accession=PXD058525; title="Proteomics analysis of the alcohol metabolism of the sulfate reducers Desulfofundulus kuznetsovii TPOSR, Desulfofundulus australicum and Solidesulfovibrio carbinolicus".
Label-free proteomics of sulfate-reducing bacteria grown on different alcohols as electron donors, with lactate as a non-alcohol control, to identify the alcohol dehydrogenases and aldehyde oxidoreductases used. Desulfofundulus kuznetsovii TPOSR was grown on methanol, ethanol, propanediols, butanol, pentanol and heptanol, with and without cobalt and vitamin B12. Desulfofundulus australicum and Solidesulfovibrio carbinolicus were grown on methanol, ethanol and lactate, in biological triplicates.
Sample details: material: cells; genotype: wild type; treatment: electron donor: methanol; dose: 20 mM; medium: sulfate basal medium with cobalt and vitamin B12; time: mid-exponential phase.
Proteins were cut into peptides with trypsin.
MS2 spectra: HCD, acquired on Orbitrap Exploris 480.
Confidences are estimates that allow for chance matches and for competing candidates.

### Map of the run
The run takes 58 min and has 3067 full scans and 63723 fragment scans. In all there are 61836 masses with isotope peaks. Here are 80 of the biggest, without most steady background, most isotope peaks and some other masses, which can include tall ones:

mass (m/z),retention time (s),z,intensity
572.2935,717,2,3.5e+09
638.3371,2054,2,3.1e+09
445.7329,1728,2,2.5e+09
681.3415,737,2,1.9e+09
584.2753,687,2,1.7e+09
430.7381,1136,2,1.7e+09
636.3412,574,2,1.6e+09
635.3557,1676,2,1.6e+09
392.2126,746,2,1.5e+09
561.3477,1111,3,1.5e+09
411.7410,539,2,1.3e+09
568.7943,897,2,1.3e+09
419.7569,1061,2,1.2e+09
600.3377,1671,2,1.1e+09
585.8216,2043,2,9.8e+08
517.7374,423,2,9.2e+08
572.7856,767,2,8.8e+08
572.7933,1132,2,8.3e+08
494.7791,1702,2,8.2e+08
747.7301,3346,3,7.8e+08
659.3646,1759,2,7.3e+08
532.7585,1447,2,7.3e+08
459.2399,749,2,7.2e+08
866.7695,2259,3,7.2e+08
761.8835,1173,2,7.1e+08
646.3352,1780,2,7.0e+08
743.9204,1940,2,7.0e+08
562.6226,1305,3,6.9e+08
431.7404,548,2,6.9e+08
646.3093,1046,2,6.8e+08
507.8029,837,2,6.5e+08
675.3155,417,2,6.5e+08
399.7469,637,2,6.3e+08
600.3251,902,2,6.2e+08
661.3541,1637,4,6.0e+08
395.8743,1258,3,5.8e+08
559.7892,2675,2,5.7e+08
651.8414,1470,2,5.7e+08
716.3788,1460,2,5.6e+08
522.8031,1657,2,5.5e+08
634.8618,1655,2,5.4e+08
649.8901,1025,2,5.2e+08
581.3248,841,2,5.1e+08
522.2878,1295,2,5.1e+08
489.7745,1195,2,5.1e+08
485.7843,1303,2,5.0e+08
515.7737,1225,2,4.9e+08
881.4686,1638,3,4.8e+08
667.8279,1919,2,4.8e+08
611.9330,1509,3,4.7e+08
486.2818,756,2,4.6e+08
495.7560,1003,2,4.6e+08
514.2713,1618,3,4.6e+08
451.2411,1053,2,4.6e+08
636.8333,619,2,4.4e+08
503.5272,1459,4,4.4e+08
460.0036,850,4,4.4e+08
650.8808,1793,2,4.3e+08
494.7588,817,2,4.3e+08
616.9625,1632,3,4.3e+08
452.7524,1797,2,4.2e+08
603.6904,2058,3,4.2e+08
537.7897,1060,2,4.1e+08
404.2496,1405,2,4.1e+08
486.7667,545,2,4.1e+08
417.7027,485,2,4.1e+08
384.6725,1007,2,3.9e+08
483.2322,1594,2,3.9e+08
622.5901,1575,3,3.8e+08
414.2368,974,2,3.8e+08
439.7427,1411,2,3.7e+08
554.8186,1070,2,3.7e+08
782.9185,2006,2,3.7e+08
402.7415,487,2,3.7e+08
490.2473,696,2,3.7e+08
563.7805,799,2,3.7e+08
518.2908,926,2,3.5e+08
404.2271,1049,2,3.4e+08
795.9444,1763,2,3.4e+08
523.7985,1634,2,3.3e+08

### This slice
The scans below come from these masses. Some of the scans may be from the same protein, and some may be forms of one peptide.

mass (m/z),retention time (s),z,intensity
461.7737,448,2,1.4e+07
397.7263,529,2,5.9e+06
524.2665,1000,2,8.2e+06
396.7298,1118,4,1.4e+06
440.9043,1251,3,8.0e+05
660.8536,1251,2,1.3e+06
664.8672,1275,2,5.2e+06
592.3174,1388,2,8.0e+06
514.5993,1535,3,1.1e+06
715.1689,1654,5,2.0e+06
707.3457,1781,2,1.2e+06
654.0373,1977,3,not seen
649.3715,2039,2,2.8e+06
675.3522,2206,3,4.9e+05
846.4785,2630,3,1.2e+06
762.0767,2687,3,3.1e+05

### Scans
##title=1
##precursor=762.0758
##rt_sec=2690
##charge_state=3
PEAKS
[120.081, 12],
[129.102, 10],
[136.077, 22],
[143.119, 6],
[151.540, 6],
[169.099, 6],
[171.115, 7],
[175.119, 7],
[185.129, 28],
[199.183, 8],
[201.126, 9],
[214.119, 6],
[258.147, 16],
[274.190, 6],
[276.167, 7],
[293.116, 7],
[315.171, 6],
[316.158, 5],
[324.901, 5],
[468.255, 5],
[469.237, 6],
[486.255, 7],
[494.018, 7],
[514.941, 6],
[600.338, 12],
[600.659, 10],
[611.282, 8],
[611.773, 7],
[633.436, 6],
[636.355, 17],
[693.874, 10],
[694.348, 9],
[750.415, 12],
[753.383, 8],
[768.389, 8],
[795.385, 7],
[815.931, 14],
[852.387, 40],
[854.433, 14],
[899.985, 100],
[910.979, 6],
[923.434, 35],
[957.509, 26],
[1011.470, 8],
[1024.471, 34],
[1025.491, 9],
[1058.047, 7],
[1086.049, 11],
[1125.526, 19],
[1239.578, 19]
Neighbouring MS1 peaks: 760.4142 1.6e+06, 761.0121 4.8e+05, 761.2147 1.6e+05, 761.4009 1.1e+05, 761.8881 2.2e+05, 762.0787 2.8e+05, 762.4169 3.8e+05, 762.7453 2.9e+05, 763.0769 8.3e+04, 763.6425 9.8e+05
ID: LGSLDPAMLDAEGLAVLAESRR
Estimated confidence: 0.90
Ions assigned: 143.119 (a2+), 171.115 (b2+), 175.119 (y1+), 258.147 (b3+), 486.255 (b5+), 636.355 (y12++), 693.874 (y13++), 750.415 (y14++), 815.931 (y15++), 899.985 (y17++), 957.509 (y18++), 1086.049 (y21++)

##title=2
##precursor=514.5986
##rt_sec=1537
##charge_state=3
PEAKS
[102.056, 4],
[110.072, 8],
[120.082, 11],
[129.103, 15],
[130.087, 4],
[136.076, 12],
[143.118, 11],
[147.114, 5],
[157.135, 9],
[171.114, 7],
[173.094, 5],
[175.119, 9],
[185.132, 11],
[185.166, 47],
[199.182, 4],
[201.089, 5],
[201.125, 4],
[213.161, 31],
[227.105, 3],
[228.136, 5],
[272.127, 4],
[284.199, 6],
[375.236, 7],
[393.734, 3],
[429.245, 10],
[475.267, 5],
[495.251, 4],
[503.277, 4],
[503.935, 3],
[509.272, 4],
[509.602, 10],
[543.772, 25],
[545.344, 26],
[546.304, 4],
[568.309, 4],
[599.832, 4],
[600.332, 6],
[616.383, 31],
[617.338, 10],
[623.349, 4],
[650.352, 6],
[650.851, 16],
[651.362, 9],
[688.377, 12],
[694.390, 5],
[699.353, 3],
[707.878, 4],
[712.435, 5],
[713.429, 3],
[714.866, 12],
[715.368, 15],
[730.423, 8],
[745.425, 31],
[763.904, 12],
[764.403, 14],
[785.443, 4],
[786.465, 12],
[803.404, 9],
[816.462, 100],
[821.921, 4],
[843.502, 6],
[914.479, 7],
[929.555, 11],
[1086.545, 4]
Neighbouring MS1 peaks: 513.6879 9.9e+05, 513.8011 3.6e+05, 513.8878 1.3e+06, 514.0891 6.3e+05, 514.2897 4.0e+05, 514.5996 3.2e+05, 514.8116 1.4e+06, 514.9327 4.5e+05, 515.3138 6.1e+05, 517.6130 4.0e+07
ID: LGGLDPWDGGAAERK
Estimated confidence: 0.90
Ions assigned: 102.056 (immonium E), 129.103 (y1-H2O+), 130.087 (y1-NH3+), 143.118 (a2+), 147.114 (y1+), 171.114 (b2+), 228.136 (b3+), 495.251 (y9++), 543.772 (y10++), 688.377 (y7+), 803.404 (y8+), 1086.545 (y10+)
Looks chimeric with: VLAEAGISIR, charge 2, m/z 514.81; its peaks: 175.119 (y1+), 213.161 (b2+), 284.199 (b3+), 375.236 (y3+), 545.344 (y5+), 616.383 (y6+), 745.425 (y7+), 816.462 (y8+)

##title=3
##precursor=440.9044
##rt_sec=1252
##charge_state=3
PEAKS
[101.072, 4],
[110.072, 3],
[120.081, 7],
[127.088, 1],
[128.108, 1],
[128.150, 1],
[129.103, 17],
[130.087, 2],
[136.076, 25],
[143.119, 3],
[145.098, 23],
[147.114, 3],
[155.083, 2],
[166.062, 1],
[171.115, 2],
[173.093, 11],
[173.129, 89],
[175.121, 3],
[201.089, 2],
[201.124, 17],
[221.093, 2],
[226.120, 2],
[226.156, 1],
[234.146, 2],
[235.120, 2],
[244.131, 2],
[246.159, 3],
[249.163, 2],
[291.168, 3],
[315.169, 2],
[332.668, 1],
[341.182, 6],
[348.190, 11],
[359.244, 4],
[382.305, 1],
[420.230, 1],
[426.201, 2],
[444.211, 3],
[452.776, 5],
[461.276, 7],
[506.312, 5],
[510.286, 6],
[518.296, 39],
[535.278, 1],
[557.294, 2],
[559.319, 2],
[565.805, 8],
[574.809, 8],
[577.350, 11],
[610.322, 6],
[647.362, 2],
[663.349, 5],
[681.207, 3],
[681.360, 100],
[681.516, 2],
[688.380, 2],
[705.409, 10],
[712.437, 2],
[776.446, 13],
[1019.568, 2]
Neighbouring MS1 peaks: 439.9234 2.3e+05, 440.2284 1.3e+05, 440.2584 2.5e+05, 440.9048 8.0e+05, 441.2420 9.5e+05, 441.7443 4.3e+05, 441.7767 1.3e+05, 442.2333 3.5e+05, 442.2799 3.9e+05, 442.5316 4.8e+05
ID: TAEDKAQAFLAR
Estimated confidence: 0.99
Ions assigned: 101.072 (immonium Q), 120.081 (immonium F), 145.098 (a2+), 155.083 (b2-H2O+), 173.093 (b2+), 175.121 (y1+), 246.159 (y2+), 315.169 (DKA internal), 359.244 (y3+), 444.211 (AEDK internal), 452.776 (y8++), 506.312 (y4+), 510.286 (y9++), 565.805 (y10-H2O++), 574.809 (y10++), 577.350 (y5+), 610.322 (y11++), 688.380 (y6-NH3+), 705.409 (y6+), 776.446 (y7+), 1019.568 (y9+)

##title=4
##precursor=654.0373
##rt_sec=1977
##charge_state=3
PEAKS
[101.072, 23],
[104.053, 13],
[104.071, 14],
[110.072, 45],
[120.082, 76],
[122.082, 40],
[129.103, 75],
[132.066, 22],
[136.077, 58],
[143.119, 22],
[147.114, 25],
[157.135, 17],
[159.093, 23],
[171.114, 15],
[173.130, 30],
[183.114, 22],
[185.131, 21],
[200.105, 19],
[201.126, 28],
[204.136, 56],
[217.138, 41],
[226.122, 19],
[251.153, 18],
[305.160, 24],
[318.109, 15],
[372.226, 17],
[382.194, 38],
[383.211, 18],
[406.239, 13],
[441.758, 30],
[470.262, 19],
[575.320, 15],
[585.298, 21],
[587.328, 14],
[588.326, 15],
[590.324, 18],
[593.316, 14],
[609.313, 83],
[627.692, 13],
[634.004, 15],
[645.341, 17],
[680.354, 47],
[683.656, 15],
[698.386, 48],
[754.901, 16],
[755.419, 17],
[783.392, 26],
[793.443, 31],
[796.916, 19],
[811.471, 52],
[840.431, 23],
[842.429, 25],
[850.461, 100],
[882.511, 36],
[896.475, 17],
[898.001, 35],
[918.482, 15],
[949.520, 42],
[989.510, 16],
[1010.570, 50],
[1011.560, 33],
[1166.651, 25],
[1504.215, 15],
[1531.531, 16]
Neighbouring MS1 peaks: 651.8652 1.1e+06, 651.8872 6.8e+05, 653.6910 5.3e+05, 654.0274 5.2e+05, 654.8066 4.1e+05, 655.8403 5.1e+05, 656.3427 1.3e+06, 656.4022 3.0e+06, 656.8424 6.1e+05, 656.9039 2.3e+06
ID: ERVAELLAQVGLAPEHAR via the M+1 peak
Estimated confidence: 0.99
Ions assigned: 101.072 (immonium Q), 110.072 (immonium H), 305.160 (y5++), 383.211 (y3+), 406.239 (b7++), 441.758 (b8++), 575.320 (b11-NH3++), 585.298 (b5+), 609.313 (y5+), 680.354 (y6+), 698.386 (b6+), 793.443 (y7+), 811.471 (b7+), 850.461 (y8+), 882.511 (b8+), 949.520 (y9+), 1010.570 (b9+), 1166.651 (b11+)

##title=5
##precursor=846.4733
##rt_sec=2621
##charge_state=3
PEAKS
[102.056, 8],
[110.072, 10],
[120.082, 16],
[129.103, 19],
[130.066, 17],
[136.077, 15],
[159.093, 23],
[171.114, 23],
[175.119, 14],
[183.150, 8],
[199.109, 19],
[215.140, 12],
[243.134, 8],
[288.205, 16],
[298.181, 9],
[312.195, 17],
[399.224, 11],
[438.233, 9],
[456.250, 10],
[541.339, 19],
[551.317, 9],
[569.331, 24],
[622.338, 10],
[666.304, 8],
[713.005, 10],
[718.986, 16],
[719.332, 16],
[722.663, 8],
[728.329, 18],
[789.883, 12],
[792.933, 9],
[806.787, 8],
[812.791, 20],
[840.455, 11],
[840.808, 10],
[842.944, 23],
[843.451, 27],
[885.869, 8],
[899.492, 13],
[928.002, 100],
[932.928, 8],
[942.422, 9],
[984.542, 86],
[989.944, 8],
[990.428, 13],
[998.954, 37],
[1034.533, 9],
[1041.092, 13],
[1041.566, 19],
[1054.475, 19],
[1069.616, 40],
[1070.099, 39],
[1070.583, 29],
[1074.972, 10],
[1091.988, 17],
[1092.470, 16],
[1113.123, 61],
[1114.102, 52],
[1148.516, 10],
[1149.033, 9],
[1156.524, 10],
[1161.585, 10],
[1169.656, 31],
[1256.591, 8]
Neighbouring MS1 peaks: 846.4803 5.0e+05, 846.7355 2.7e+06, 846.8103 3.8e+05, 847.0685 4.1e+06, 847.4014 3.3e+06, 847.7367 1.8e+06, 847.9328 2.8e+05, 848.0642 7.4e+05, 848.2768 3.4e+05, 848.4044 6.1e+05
ID: unknown

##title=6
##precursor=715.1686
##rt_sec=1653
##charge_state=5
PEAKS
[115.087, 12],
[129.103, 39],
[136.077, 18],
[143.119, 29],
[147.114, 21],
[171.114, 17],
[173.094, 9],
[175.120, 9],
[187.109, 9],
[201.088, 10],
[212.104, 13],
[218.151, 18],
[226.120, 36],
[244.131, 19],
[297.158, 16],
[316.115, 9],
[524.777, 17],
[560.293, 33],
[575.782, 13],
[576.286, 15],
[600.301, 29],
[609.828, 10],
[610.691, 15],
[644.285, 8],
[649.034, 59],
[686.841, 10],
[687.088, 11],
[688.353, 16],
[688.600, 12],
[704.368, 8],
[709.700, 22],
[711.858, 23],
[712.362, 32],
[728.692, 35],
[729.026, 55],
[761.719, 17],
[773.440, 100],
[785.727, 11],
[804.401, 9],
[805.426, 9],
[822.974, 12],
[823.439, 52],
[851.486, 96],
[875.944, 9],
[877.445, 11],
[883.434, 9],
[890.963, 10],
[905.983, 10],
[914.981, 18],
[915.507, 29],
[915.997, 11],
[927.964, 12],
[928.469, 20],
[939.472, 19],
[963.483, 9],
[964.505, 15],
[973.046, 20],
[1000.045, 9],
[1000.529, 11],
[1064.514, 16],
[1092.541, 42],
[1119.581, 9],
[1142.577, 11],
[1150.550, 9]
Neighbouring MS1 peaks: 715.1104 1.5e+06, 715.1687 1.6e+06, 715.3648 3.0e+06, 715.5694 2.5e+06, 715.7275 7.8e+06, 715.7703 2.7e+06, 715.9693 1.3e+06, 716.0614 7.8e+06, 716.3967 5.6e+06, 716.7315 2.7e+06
ID: TPTPVQAQPQAVAVGGGSATFAHSWSVYTDKEKR
Estimated confidence: 0.90
Ions assigned: 136.077 (immonium Y), 171.114 (a2+), 175.120 (y1+), 728.692 (y20+++), 729.026 (y20+++ isotope), 761.719 (y21+++), 805.426 (b8-H2O+), 823.439 (b8+), 877.445 (y14++), 927.964 (y15++), 928.469 (y15++ isotope), 939.472 (y7+), 963.483 (y16++), 1092.541 (y20++), 1119.581 (b11+)

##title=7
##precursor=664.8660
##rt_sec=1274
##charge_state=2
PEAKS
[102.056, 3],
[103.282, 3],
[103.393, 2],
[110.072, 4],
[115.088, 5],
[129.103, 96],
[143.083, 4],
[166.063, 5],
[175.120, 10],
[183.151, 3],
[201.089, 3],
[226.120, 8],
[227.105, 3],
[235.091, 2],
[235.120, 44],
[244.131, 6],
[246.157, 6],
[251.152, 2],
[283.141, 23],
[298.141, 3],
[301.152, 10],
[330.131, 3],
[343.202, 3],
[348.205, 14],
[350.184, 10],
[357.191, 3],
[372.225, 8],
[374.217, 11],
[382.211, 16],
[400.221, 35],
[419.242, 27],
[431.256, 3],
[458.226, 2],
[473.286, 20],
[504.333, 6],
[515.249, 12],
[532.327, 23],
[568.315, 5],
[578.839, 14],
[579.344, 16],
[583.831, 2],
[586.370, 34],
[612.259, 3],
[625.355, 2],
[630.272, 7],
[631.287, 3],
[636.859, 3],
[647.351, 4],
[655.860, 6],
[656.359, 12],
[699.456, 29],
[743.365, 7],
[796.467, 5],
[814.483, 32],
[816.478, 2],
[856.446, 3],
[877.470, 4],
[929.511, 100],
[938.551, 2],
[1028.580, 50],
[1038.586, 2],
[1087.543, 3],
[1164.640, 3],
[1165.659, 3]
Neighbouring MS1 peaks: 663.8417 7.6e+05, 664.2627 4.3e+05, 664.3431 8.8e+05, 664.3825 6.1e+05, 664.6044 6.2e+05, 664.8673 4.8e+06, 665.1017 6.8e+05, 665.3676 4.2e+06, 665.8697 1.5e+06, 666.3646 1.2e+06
ID: GDKVDDIIVQAR
Estimated confidence: 0.99
Ions assigned: 175.120 (y1+), 244.131 (DK internal), 246.157 (y2+), 283.141 (b3-H2O+), 301.152 (b3+), 330.131 (VDD internal), 343.202 (DKV internal), 357.191 (y3-NH3+), 372.225 (a4+), 374.217 (y3+), 382.211 (b4-H2O+), 400.221 (b4+), 458.226 (DKVD internal), 473.286 (y4+), 515.249 (b5+), 578.839 (y10++), 579.344 (y10++ isotope), 586.370 (y5+), 612.259 (b6-H2O+), 630.272 (b6+), 655.860 (p-H2O++), 699.456 (y6+), 743.365 (b7+), 796.467 (y7-H2O+), 814.483 (y7+), 856.446 (b8+), 929.511 (y8+), 1028.580 (y9+)

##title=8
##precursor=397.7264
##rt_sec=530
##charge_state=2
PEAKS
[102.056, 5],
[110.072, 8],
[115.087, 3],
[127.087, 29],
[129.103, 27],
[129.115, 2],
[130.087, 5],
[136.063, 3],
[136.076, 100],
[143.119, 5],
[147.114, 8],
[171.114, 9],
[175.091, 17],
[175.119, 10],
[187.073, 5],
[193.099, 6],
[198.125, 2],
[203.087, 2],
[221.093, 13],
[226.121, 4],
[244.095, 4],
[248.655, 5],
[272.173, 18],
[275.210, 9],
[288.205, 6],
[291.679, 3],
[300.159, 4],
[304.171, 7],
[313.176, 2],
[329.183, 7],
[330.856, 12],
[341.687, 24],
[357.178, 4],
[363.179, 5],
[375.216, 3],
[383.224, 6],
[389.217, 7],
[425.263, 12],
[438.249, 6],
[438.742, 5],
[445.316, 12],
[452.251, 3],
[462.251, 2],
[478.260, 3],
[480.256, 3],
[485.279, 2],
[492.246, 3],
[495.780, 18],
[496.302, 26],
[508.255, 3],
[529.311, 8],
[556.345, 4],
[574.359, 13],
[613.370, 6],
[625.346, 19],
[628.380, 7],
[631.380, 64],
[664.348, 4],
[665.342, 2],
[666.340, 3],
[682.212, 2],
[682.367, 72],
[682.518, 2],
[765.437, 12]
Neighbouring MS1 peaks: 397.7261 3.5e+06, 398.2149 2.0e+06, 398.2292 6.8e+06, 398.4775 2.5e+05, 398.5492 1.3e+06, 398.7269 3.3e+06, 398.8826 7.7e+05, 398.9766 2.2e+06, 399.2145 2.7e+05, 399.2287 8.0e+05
ID: YGEGLKK
Estimated confidence: 0.90
Ions assigned: 102.056 (immonium E), 129.103 (y1-H2O+), 130.087 (y1-NH3+), 136.076 (immonium Y), 147.114 (y1+), 193.099 (a2+), 221.093 (b2+), 244.095 (GEG internal), 275.210 (y2+), 300.159 (EGL internal), 357.178 (GEGL internal), 389.217 (p-NH3++), 445.316 (y4+), 556.345 (y5-H2O+), 574.359 (y5+), 613.370 (y6-H2O+), 631.380 (y6+)

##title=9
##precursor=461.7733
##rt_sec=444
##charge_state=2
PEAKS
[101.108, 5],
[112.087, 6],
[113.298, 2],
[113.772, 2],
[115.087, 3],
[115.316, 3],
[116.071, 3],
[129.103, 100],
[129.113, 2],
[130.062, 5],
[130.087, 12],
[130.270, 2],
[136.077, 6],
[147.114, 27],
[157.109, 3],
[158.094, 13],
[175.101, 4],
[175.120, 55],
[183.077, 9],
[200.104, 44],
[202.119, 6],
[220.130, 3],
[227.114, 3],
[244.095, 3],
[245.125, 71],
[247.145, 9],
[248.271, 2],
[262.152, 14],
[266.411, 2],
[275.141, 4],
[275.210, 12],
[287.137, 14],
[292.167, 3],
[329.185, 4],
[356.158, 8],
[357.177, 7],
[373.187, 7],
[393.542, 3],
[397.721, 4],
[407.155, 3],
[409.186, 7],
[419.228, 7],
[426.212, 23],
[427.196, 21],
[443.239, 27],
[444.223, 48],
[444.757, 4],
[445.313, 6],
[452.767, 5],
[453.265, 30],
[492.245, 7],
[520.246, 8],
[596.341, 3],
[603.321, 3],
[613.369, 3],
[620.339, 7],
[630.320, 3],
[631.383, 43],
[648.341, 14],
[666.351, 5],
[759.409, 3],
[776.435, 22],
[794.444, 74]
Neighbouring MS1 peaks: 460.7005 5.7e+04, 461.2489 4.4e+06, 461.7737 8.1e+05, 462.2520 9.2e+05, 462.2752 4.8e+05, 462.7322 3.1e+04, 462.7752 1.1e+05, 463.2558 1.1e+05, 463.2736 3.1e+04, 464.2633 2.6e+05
Relative to scan 8, the neutral mass is about 128.09 Da heavier. Recurring here: scan 8's y1+, y2+, y4+ and y6+.
ID: KYGEGLKK
Estimated confidence: 0.98
Ions assigned: 101.108 (a1+), 129.103 (y1-H2O+), 130.087 (y1-NH3+), 136.077 (immonium Y), 147.114 (y1+), 244.095 (GEG internal), 275.141 (b2-NH3+), 275.210 (y2+), 292.167 (b2+), 357.177 (GEGL internal), 397.721 (y7++), 445.313 (y4+), 452.767 (p-H2O++), 453.265 (p-NH3++), 613.369 (y6-H2O+), 630.320 (b6-H2O+), 631.383 (y6+), 648.341 (b6+), 759.409 (b7-NH3+), 776.435 (b7+), 794.444 (y7+)

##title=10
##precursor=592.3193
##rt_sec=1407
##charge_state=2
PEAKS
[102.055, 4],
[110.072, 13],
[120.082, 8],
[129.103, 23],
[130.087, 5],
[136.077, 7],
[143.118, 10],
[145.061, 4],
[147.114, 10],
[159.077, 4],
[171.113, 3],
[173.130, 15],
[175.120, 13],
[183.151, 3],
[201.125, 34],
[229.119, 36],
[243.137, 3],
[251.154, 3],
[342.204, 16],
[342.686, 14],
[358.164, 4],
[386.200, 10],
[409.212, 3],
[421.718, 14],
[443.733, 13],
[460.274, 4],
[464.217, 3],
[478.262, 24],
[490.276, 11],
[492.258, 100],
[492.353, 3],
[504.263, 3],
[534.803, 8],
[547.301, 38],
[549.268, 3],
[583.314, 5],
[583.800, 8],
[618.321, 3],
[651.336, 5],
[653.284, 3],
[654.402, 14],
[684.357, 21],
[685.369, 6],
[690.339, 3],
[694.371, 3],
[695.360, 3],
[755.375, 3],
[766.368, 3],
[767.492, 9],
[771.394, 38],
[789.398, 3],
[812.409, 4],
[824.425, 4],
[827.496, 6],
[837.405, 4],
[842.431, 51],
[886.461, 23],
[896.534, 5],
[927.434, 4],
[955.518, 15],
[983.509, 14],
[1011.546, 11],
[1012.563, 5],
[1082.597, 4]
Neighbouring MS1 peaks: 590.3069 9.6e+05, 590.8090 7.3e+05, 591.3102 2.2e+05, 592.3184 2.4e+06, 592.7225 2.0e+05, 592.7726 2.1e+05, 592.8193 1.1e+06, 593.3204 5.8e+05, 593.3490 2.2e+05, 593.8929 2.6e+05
ID: DLLASHGPAFR
Estimated confidence: 0.99
Ions assigned: 110.072 (immonium H), 120.082 (immonium F), 159.077 (AS internal), 175.120 (y1+), 201.125 (a2+), 229.119 (b2+), 342.204 (b3+), 342.686 (y6++), 386.200 (y7++), 421.718 (y8++), 478.262 (y9++), 490.276 (y4+), 534.803 (y10++), 547.301 (y5+), 583.314 (p-H2O++), 583.800 (p-NH3++), 684.357 (y6+), 771.394 (y7+), 824.425 (y8-H2O+), 842.431 (y8+), 955.518 (y9+)
Looks chimeric with: SLPPVDDELAK, charge 2, m/z 592.32; its peaks: 147.114 (y1+), 690.339 (y6+), 789.398 (y7+), 886.461 (y8+), 983.509 (y9+)

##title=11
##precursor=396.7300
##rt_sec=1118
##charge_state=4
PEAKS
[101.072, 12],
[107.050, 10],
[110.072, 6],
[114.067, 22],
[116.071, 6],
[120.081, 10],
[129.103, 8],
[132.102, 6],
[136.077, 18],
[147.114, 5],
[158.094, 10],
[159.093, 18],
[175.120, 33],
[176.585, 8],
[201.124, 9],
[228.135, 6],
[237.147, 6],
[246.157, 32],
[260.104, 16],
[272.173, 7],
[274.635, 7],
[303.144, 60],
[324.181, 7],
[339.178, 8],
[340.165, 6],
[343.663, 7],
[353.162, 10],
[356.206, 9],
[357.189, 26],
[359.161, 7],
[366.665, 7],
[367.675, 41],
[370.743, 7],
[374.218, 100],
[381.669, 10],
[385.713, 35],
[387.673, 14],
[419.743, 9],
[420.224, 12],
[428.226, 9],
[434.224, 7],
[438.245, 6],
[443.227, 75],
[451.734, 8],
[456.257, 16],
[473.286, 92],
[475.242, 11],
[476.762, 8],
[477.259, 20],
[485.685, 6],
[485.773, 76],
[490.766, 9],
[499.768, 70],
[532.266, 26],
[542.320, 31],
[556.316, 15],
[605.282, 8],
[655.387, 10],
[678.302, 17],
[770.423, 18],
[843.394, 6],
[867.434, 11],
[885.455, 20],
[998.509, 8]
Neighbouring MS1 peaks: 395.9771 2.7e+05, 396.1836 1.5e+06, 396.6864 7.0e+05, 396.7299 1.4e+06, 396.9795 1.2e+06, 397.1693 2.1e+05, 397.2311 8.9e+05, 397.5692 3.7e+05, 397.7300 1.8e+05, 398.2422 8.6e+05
Relative to scan 7, this peptide measures about 255.17 Da heavier. The peaks in common include that scan's y1+, y2+, y3+ and y4+. Shifted by that mass: scan 7's b3+ to 556.316 (b5+ here), b4+ to 655.387 (b6+ here), b5+ to 770.423 (b7+ here), b6+ to 885.455 (b8+ here).
ID: VRGDKVDDIIVQAR
Estimated confidence: 0.99
Ions assigned: 101.072 (immonium Q), 120.081 (b2-NH3++), 158.094 (y1-NH3+), 175.120 (y1+), 228.135 (VQ internal), 237.147 (y4++), 246.157 (y2+), 356.206 (y3-H2O+), 357.189 (y3-NH3+), 374.218 (y3+), 385.713 (b7++), 428.226 (b4+), 434.224 (b8-H2O++), 443.227 (b8++), 456.257 (y4-NH3+), 473.286 (y4+), 490.766 (b9-H2O++), 499.768 (b9++), 556.316 (b5+), 655.387 (b6+), 770.423 (b7+), 867.434 (b8-H2O+), 885.455 (b8+)

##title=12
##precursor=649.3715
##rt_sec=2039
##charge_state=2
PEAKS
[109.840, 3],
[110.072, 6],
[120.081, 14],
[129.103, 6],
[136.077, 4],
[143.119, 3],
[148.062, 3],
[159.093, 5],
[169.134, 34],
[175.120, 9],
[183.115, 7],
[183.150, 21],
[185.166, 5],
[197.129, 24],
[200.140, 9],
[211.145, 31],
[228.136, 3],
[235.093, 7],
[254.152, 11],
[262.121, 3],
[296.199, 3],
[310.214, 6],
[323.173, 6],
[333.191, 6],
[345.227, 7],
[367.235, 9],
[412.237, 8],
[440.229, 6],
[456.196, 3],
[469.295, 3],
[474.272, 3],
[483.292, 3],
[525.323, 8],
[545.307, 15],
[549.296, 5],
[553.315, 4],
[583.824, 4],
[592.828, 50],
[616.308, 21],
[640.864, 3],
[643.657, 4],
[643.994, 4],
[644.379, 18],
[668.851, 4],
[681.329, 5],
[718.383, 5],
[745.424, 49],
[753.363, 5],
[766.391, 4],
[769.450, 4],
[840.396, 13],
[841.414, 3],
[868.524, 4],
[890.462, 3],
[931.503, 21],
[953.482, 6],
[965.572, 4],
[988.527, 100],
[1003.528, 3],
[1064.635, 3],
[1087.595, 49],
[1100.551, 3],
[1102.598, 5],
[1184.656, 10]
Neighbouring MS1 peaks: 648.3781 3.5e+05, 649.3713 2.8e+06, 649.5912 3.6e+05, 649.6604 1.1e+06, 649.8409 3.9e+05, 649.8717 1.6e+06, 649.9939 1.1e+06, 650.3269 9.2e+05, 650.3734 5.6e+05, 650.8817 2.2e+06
ID: LPVGWTVAEGLR
Estimated confidence: 0.99
Ions assigned: 159.093 (immonium W), 169.134 (PV-CO internal), 175.120 (y1+), 183.150 (a2+), 197.129 (PV internal), 211.145 (b2+), 254.152 (PVG internal), 310.214 (b3+), 345.227 (y3+), 367.235 (b4+), 440.229 (PVGW internal), 474.272 (y4+), 525.323 (a5+), 545.307 (y5+), 553.315 (b5+), 583.824 (y11-H2O++), 592.828 (y11++), 644.379 (y6+), 745.424 (y7+), 931.503 (y8+), 988.527 (y9+), 1087.595 (y10+), 1184.656 (y11+)
Looks chimeric with: QVGMGLGGFFISHPADGTR, charge 3, m/z 649.66; its peaks: 228.136 (b2+), 333.191 (y3+), 616.308 (y6+), 753.363 (y7+), 840.396 (y8+), 953.482 (y9+), 1100.551 (y10+)

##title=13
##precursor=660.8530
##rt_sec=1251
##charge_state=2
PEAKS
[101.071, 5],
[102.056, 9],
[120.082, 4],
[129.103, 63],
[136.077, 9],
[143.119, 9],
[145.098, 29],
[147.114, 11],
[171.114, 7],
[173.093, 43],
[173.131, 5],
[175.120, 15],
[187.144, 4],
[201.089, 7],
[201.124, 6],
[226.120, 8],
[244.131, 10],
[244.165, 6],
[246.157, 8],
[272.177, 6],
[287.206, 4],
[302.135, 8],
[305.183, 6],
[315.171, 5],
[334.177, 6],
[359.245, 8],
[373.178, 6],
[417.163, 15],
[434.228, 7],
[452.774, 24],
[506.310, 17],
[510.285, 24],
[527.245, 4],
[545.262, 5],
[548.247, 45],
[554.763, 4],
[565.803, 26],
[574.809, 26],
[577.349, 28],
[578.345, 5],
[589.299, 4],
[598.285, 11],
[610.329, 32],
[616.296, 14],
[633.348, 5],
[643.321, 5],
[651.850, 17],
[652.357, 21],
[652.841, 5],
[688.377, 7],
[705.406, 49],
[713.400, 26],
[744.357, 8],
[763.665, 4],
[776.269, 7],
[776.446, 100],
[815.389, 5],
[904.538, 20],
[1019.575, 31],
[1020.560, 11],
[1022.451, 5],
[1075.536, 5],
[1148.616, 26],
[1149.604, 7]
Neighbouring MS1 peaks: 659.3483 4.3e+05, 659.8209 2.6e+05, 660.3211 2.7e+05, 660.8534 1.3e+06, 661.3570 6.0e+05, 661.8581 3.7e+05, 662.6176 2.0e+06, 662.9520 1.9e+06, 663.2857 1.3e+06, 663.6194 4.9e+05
Same neutral mass as scan 3, in a different charge state and at about the same time. Shared peaks include that scan's y5+, y6+, y7+, y8++, y9+, y9++, y10++ and y11++.
ID: TAEDKAQAFLAR
Estimated confidence: 0.99
Ions assigned: 101.071 (immonium Q), 102.056 (immonium E), 120.082 (immonium F), 145.098 (a2+), 173.093 (b2+), 175.120 (y1+), 201.089 (AE internal), 244.131 (DK internal), 246.157 (y2+), 302.135 (b3+), 359.245 (y3+), 417.163 (b4+), 452.774 (y8++), 506.310 (y4+), 510.285 (y9++), 527.245 (b5-H2O+), 545.262 (b5+), 565.803 (y10-H2O++), 574.809 (y10++), 577.349 (y5+), 598.285 (b6-H2O+), 610.329 (y11++), 616.296 (b6+), 651.850 (p-H2O++), 652.357 (p-H2O++ isotope), 688.377 (y6-NH3+), 705.406 (y6+), 744.357 (b7+), 776.446 (y7+), 815.389 (b8+), 904.538 (y8+), 1019.575 (y9+), 1075.536 (b10+), 1148.616 (y10+)

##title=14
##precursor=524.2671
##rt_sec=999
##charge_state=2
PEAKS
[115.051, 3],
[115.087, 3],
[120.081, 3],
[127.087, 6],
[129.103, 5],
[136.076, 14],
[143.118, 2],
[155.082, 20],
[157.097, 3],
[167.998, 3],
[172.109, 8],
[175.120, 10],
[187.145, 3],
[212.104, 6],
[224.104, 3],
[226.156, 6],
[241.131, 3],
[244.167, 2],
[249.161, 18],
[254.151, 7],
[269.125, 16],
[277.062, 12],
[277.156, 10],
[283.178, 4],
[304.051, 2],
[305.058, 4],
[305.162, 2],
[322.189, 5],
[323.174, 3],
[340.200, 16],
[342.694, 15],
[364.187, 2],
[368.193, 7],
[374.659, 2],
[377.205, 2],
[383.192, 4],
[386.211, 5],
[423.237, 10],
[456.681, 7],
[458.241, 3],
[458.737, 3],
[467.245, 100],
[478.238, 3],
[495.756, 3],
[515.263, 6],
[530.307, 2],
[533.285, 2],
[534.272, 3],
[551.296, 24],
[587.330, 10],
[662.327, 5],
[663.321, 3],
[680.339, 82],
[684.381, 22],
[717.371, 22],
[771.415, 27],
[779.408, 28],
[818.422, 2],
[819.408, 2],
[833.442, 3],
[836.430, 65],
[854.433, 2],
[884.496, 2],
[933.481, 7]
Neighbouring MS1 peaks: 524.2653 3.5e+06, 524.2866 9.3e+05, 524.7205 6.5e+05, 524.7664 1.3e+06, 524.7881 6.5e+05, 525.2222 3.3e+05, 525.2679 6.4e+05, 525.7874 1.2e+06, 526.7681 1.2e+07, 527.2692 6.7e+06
ID: GGPGVEQTFR
Estimated confidence: 0.99
Ions assigned: 115.051 (b2+), 120.081 (immonium F), 127.087 (GP-CO internal), 129.103 (GV-CO internal), 155.082 (GP internal), 157.097 (GV internal), 175.120 (y1+), 212.104 (b3+), 241.131 (a4+), 254.151 (PGV internal), 269.125 (b4+), 305.162 (y2-NH3+), 322.189 (y2+), 340.200 (a5+), 368.193 (b5+), 383.192 (PGVE internal), 423.237 (y3+), 458.241 (y8-H2O++), 458.737 (y8-NH3++), 467.245 (y8++), 495.756 (y9++), 515.263 (p-H2O++), 533.285 (y4-H2O+), 534.272 (y4-NH3+), 551.296 (y4+), 662.327 (y5-H2O+), 680.339 (y5+), 779.408 (y6+), 818.422 (y7-H2O+), 819.408 (y7-NH3+), 836.430 (y7+), 933.481 (y8+)
Looks chimeric with: YLSPGGQGIR, charge 2, m/z 524.29; its peaks: 277.156 (b2+), 364.187 (b3+), 530.307 (y5+), 587.330 (y6+), 684.381 (y7+), 771.415 (y8+), 884.496 (y9+)

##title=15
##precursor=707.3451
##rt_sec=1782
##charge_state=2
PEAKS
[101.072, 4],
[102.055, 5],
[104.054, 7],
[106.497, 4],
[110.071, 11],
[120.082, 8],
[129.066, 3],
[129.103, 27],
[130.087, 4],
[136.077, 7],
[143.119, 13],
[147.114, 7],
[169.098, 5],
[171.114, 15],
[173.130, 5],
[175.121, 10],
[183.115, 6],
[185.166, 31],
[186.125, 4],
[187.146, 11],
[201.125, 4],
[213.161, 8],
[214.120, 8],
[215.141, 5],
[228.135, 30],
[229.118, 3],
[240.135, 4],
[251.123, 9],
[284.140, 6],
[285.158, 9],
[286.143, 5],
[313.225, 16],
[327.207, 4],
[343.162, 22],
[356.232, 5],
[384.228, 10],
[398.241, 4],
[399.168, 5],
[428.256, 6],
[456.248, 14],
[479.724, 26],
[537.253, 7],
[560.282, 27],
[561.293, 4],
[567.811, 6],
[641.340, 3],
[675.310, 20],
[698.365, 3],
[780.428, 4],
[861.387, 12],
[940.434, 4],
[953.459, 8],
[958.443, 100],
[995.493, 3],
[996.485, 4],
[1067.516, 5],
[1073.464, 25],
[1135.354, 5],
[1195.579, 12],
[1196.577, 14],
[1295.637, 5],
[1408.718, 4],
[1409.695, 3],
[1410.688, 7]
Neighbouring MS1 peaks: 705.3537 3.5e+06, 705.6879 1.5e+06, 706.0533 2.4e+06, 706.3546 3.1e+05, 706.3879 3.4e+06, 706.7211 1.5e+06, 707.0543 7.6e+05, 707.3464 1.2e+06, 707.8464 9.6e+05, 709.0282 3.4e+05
Compared with scan 2, this peptide measures about 128.10 Da lighter. Shared peaks include scan 2's b2+ and b3+. Shifted by that mass, divided by the ion's charge: that scan's y7+ to 560.282 (y6+ here), y8+ to 675.310 (y7+ here), y10+ to 958.443 (y9+ here), y10++ to 479.724 (y9++ here).
ID: LGGLDPWDGGAAER
Estimated confidence: 0.99
Ions assigned: 101.072 (GA-CO internal), 102.055 (immonium E), 129.066 (GA internal), 143.119 (a2+), 171.114 (b2+), 175.121 (y1+), 201.125 (LD-CO internal), 228.135 (b3+), 229.118 (LD internal), 284.140 (PW internal), 286.143 (GLD internal), 343.162 (GGLD internal), 399.168 (DPW internal), 428.256 (a5+), 456.248 (b5+), 479.724 (y9++), 560.282 (y6+), 675.310 (y7+), 861.387 (y8+), 940.434 (y9-H2O+), 958.443 (y9+), 1073.464 (y10+)

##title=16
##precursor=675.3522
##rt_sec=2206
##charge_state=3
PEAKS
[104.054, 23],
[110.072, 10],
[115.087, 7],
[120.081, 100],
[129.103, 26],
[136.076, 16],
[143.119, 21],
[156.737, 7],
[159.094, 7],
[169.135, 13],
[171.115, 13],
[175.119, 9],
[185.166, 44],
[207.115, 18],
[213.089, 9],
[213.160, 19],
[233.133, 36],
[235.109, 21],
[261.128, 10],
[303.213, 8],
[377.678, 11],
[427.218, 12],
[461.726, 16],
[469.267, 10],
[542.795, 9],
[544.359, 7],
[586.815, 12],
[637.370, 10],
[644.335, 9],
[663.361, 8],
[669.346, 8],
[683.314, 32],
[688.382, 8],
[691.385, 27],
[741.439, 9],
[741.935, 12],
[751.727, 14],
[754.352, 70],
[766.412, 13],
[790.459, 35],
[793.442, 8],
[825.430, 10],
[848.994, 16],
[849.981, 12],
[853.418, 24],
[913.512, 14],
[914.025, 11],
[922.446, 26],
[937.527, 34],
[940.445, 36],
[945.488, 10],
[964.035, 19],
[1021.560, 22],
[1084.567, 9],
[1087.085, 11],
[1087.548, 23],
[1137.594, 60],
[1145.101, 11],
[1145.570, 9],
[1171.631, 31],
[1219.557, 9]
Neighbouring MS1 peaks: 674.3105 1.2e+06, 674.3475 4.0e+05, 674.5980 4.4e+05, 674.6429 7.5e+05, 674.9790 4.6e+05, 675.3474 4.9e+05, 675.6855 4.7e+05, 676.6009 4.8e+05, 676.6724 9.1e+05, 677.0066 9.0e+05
ID: RPNDAEAVSFFVDKLGMK
Estimated confidence: 0.90
Ions assigned: 104.054 (immonium M), 120.081 (immonium F), 129.103 (y1-H2O+), 143.119 (AV-CO internal), 171.115 (AV internal), 207.115 (SF-CO internal), 235.109 (SF internal), 261.128 (y2-NH3+), 377.678 (b7++), 427.218 (b8++), 461.726 (b9-H2O++), 469.267 (y8++), 542.795 (y9++), 669.346 (p-H2O+++), 683.314 (b6+), 691.385 (y6+), 754.352 (b7+), 790.459 (y7+), 825.430 (a8+), 853.418 (b8+), 922.446 (b9-H2O+), 937.527 (y8+), 940.445 (b9+), 1084.567 (y9+), 1171.631 (y10+)

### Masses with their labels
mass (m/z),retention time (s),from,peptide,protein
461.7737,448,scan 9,KYGEGLKK,Uncharacterized protein (A0A4P6HJQ1)
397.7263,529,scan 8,YGEGLKK,Uncharacterized protein (A0A4P6HJQ1)
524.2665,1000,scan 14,GGPGVEQTFR,Uncharacterized protein (A0A4P6HJQ1)
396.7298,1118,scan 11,VRGDKVDDIIVQAR,Uncharacterized protein (A0A4P6HJQ1)
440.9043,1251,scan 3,TAEDKAQAFLAR,tRNA (N6-isopentenyl adenosine(37)-C2)-methylthiotransferase MiaB (A0A4P6HI56)
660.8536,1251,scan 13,TAEDKAQAFLAR,tRNA (N6-isopentenyl adenosine(37)-C2)-methylthiotransferase MiaB (A0A4P6HI56)
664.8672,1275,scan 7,GDKVDDIIVQAR,Uncharacterized protein (A0A4P6HJQ1)
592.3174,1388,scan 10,DLLASHGPAFR,tRNA (N6-isopentenyl adenosine(37)-C2)-methylthiotransferase MiaB (A0A4P6HI56)
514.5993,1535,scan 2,LGGLDPWDGGAAERK,ABC transporter ATP-binding protein (A0A4P6HSY4)
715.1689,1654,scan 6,TPTPVQAQPQAVAVGGGSATFAHSWSVYTDKEKR,Uncharacterized protein (A0A4P6HJQ1)
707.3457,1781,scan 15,LGGLDPWDGGAAER,ABC transporter ATP-binding protein (A0A4P6HSY4)
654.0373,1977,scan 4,ERVAELLAQVGLAPEHAR via the M+1 peak,ABC transporter ATP-binding protein (A0A4P6HSY4)
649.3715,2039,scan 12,LPVGWTVAEGLR,ABC transporter ATP-binding protein (A0A4P6HSY4)
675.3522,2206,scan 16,RPNDAEAVSFFVDKLGMK,tRNA (N6-isopentenyl adenosine(37)-C2)-methylthiotransferase MiaB (A0A4P6HI56)
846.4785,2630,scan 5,unlabelled,-
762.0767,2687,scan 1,LGSLDPAMLDAEGLAVLAESRR,tRNA (N6-isopentenyl adenosine(37)-C2)-methylthiotransferase MiaB (A0A4P6HI56)

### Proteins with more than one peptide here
- Scans 1, 3, 10, 13 and 16: 4 peptides of tRNA (N6-isopentenyl adenosine(37)-C2)-methylthiotransferase MiaB (C3Y92_05505, A0A4P6HI56, Solidesulfovibrio carbinolicus). These scans cover residues 227-237, 240-261, 284-301 and 373-384 of its 447 residues.
- Scans 2, 4, 12 and 15: 4 peptides of ABC transporter ATP-binding protein (C3Y92_19310, A0A4P6HSY4, Solidesulfovibrio carbinolicus). These scans cover residues 78-92, 113-124 and 136-153 of its 324 residues.
- Scans 6, 7, 8, 9, 11 and 14: 6 peptides of Uncharacterized protein (C3Y92_08905, A0A4P6HJQ1, Solidesulfovibrio carbinolicus). These scans cover residues 27-60, 86-95 and 138-159 of its 170 residues.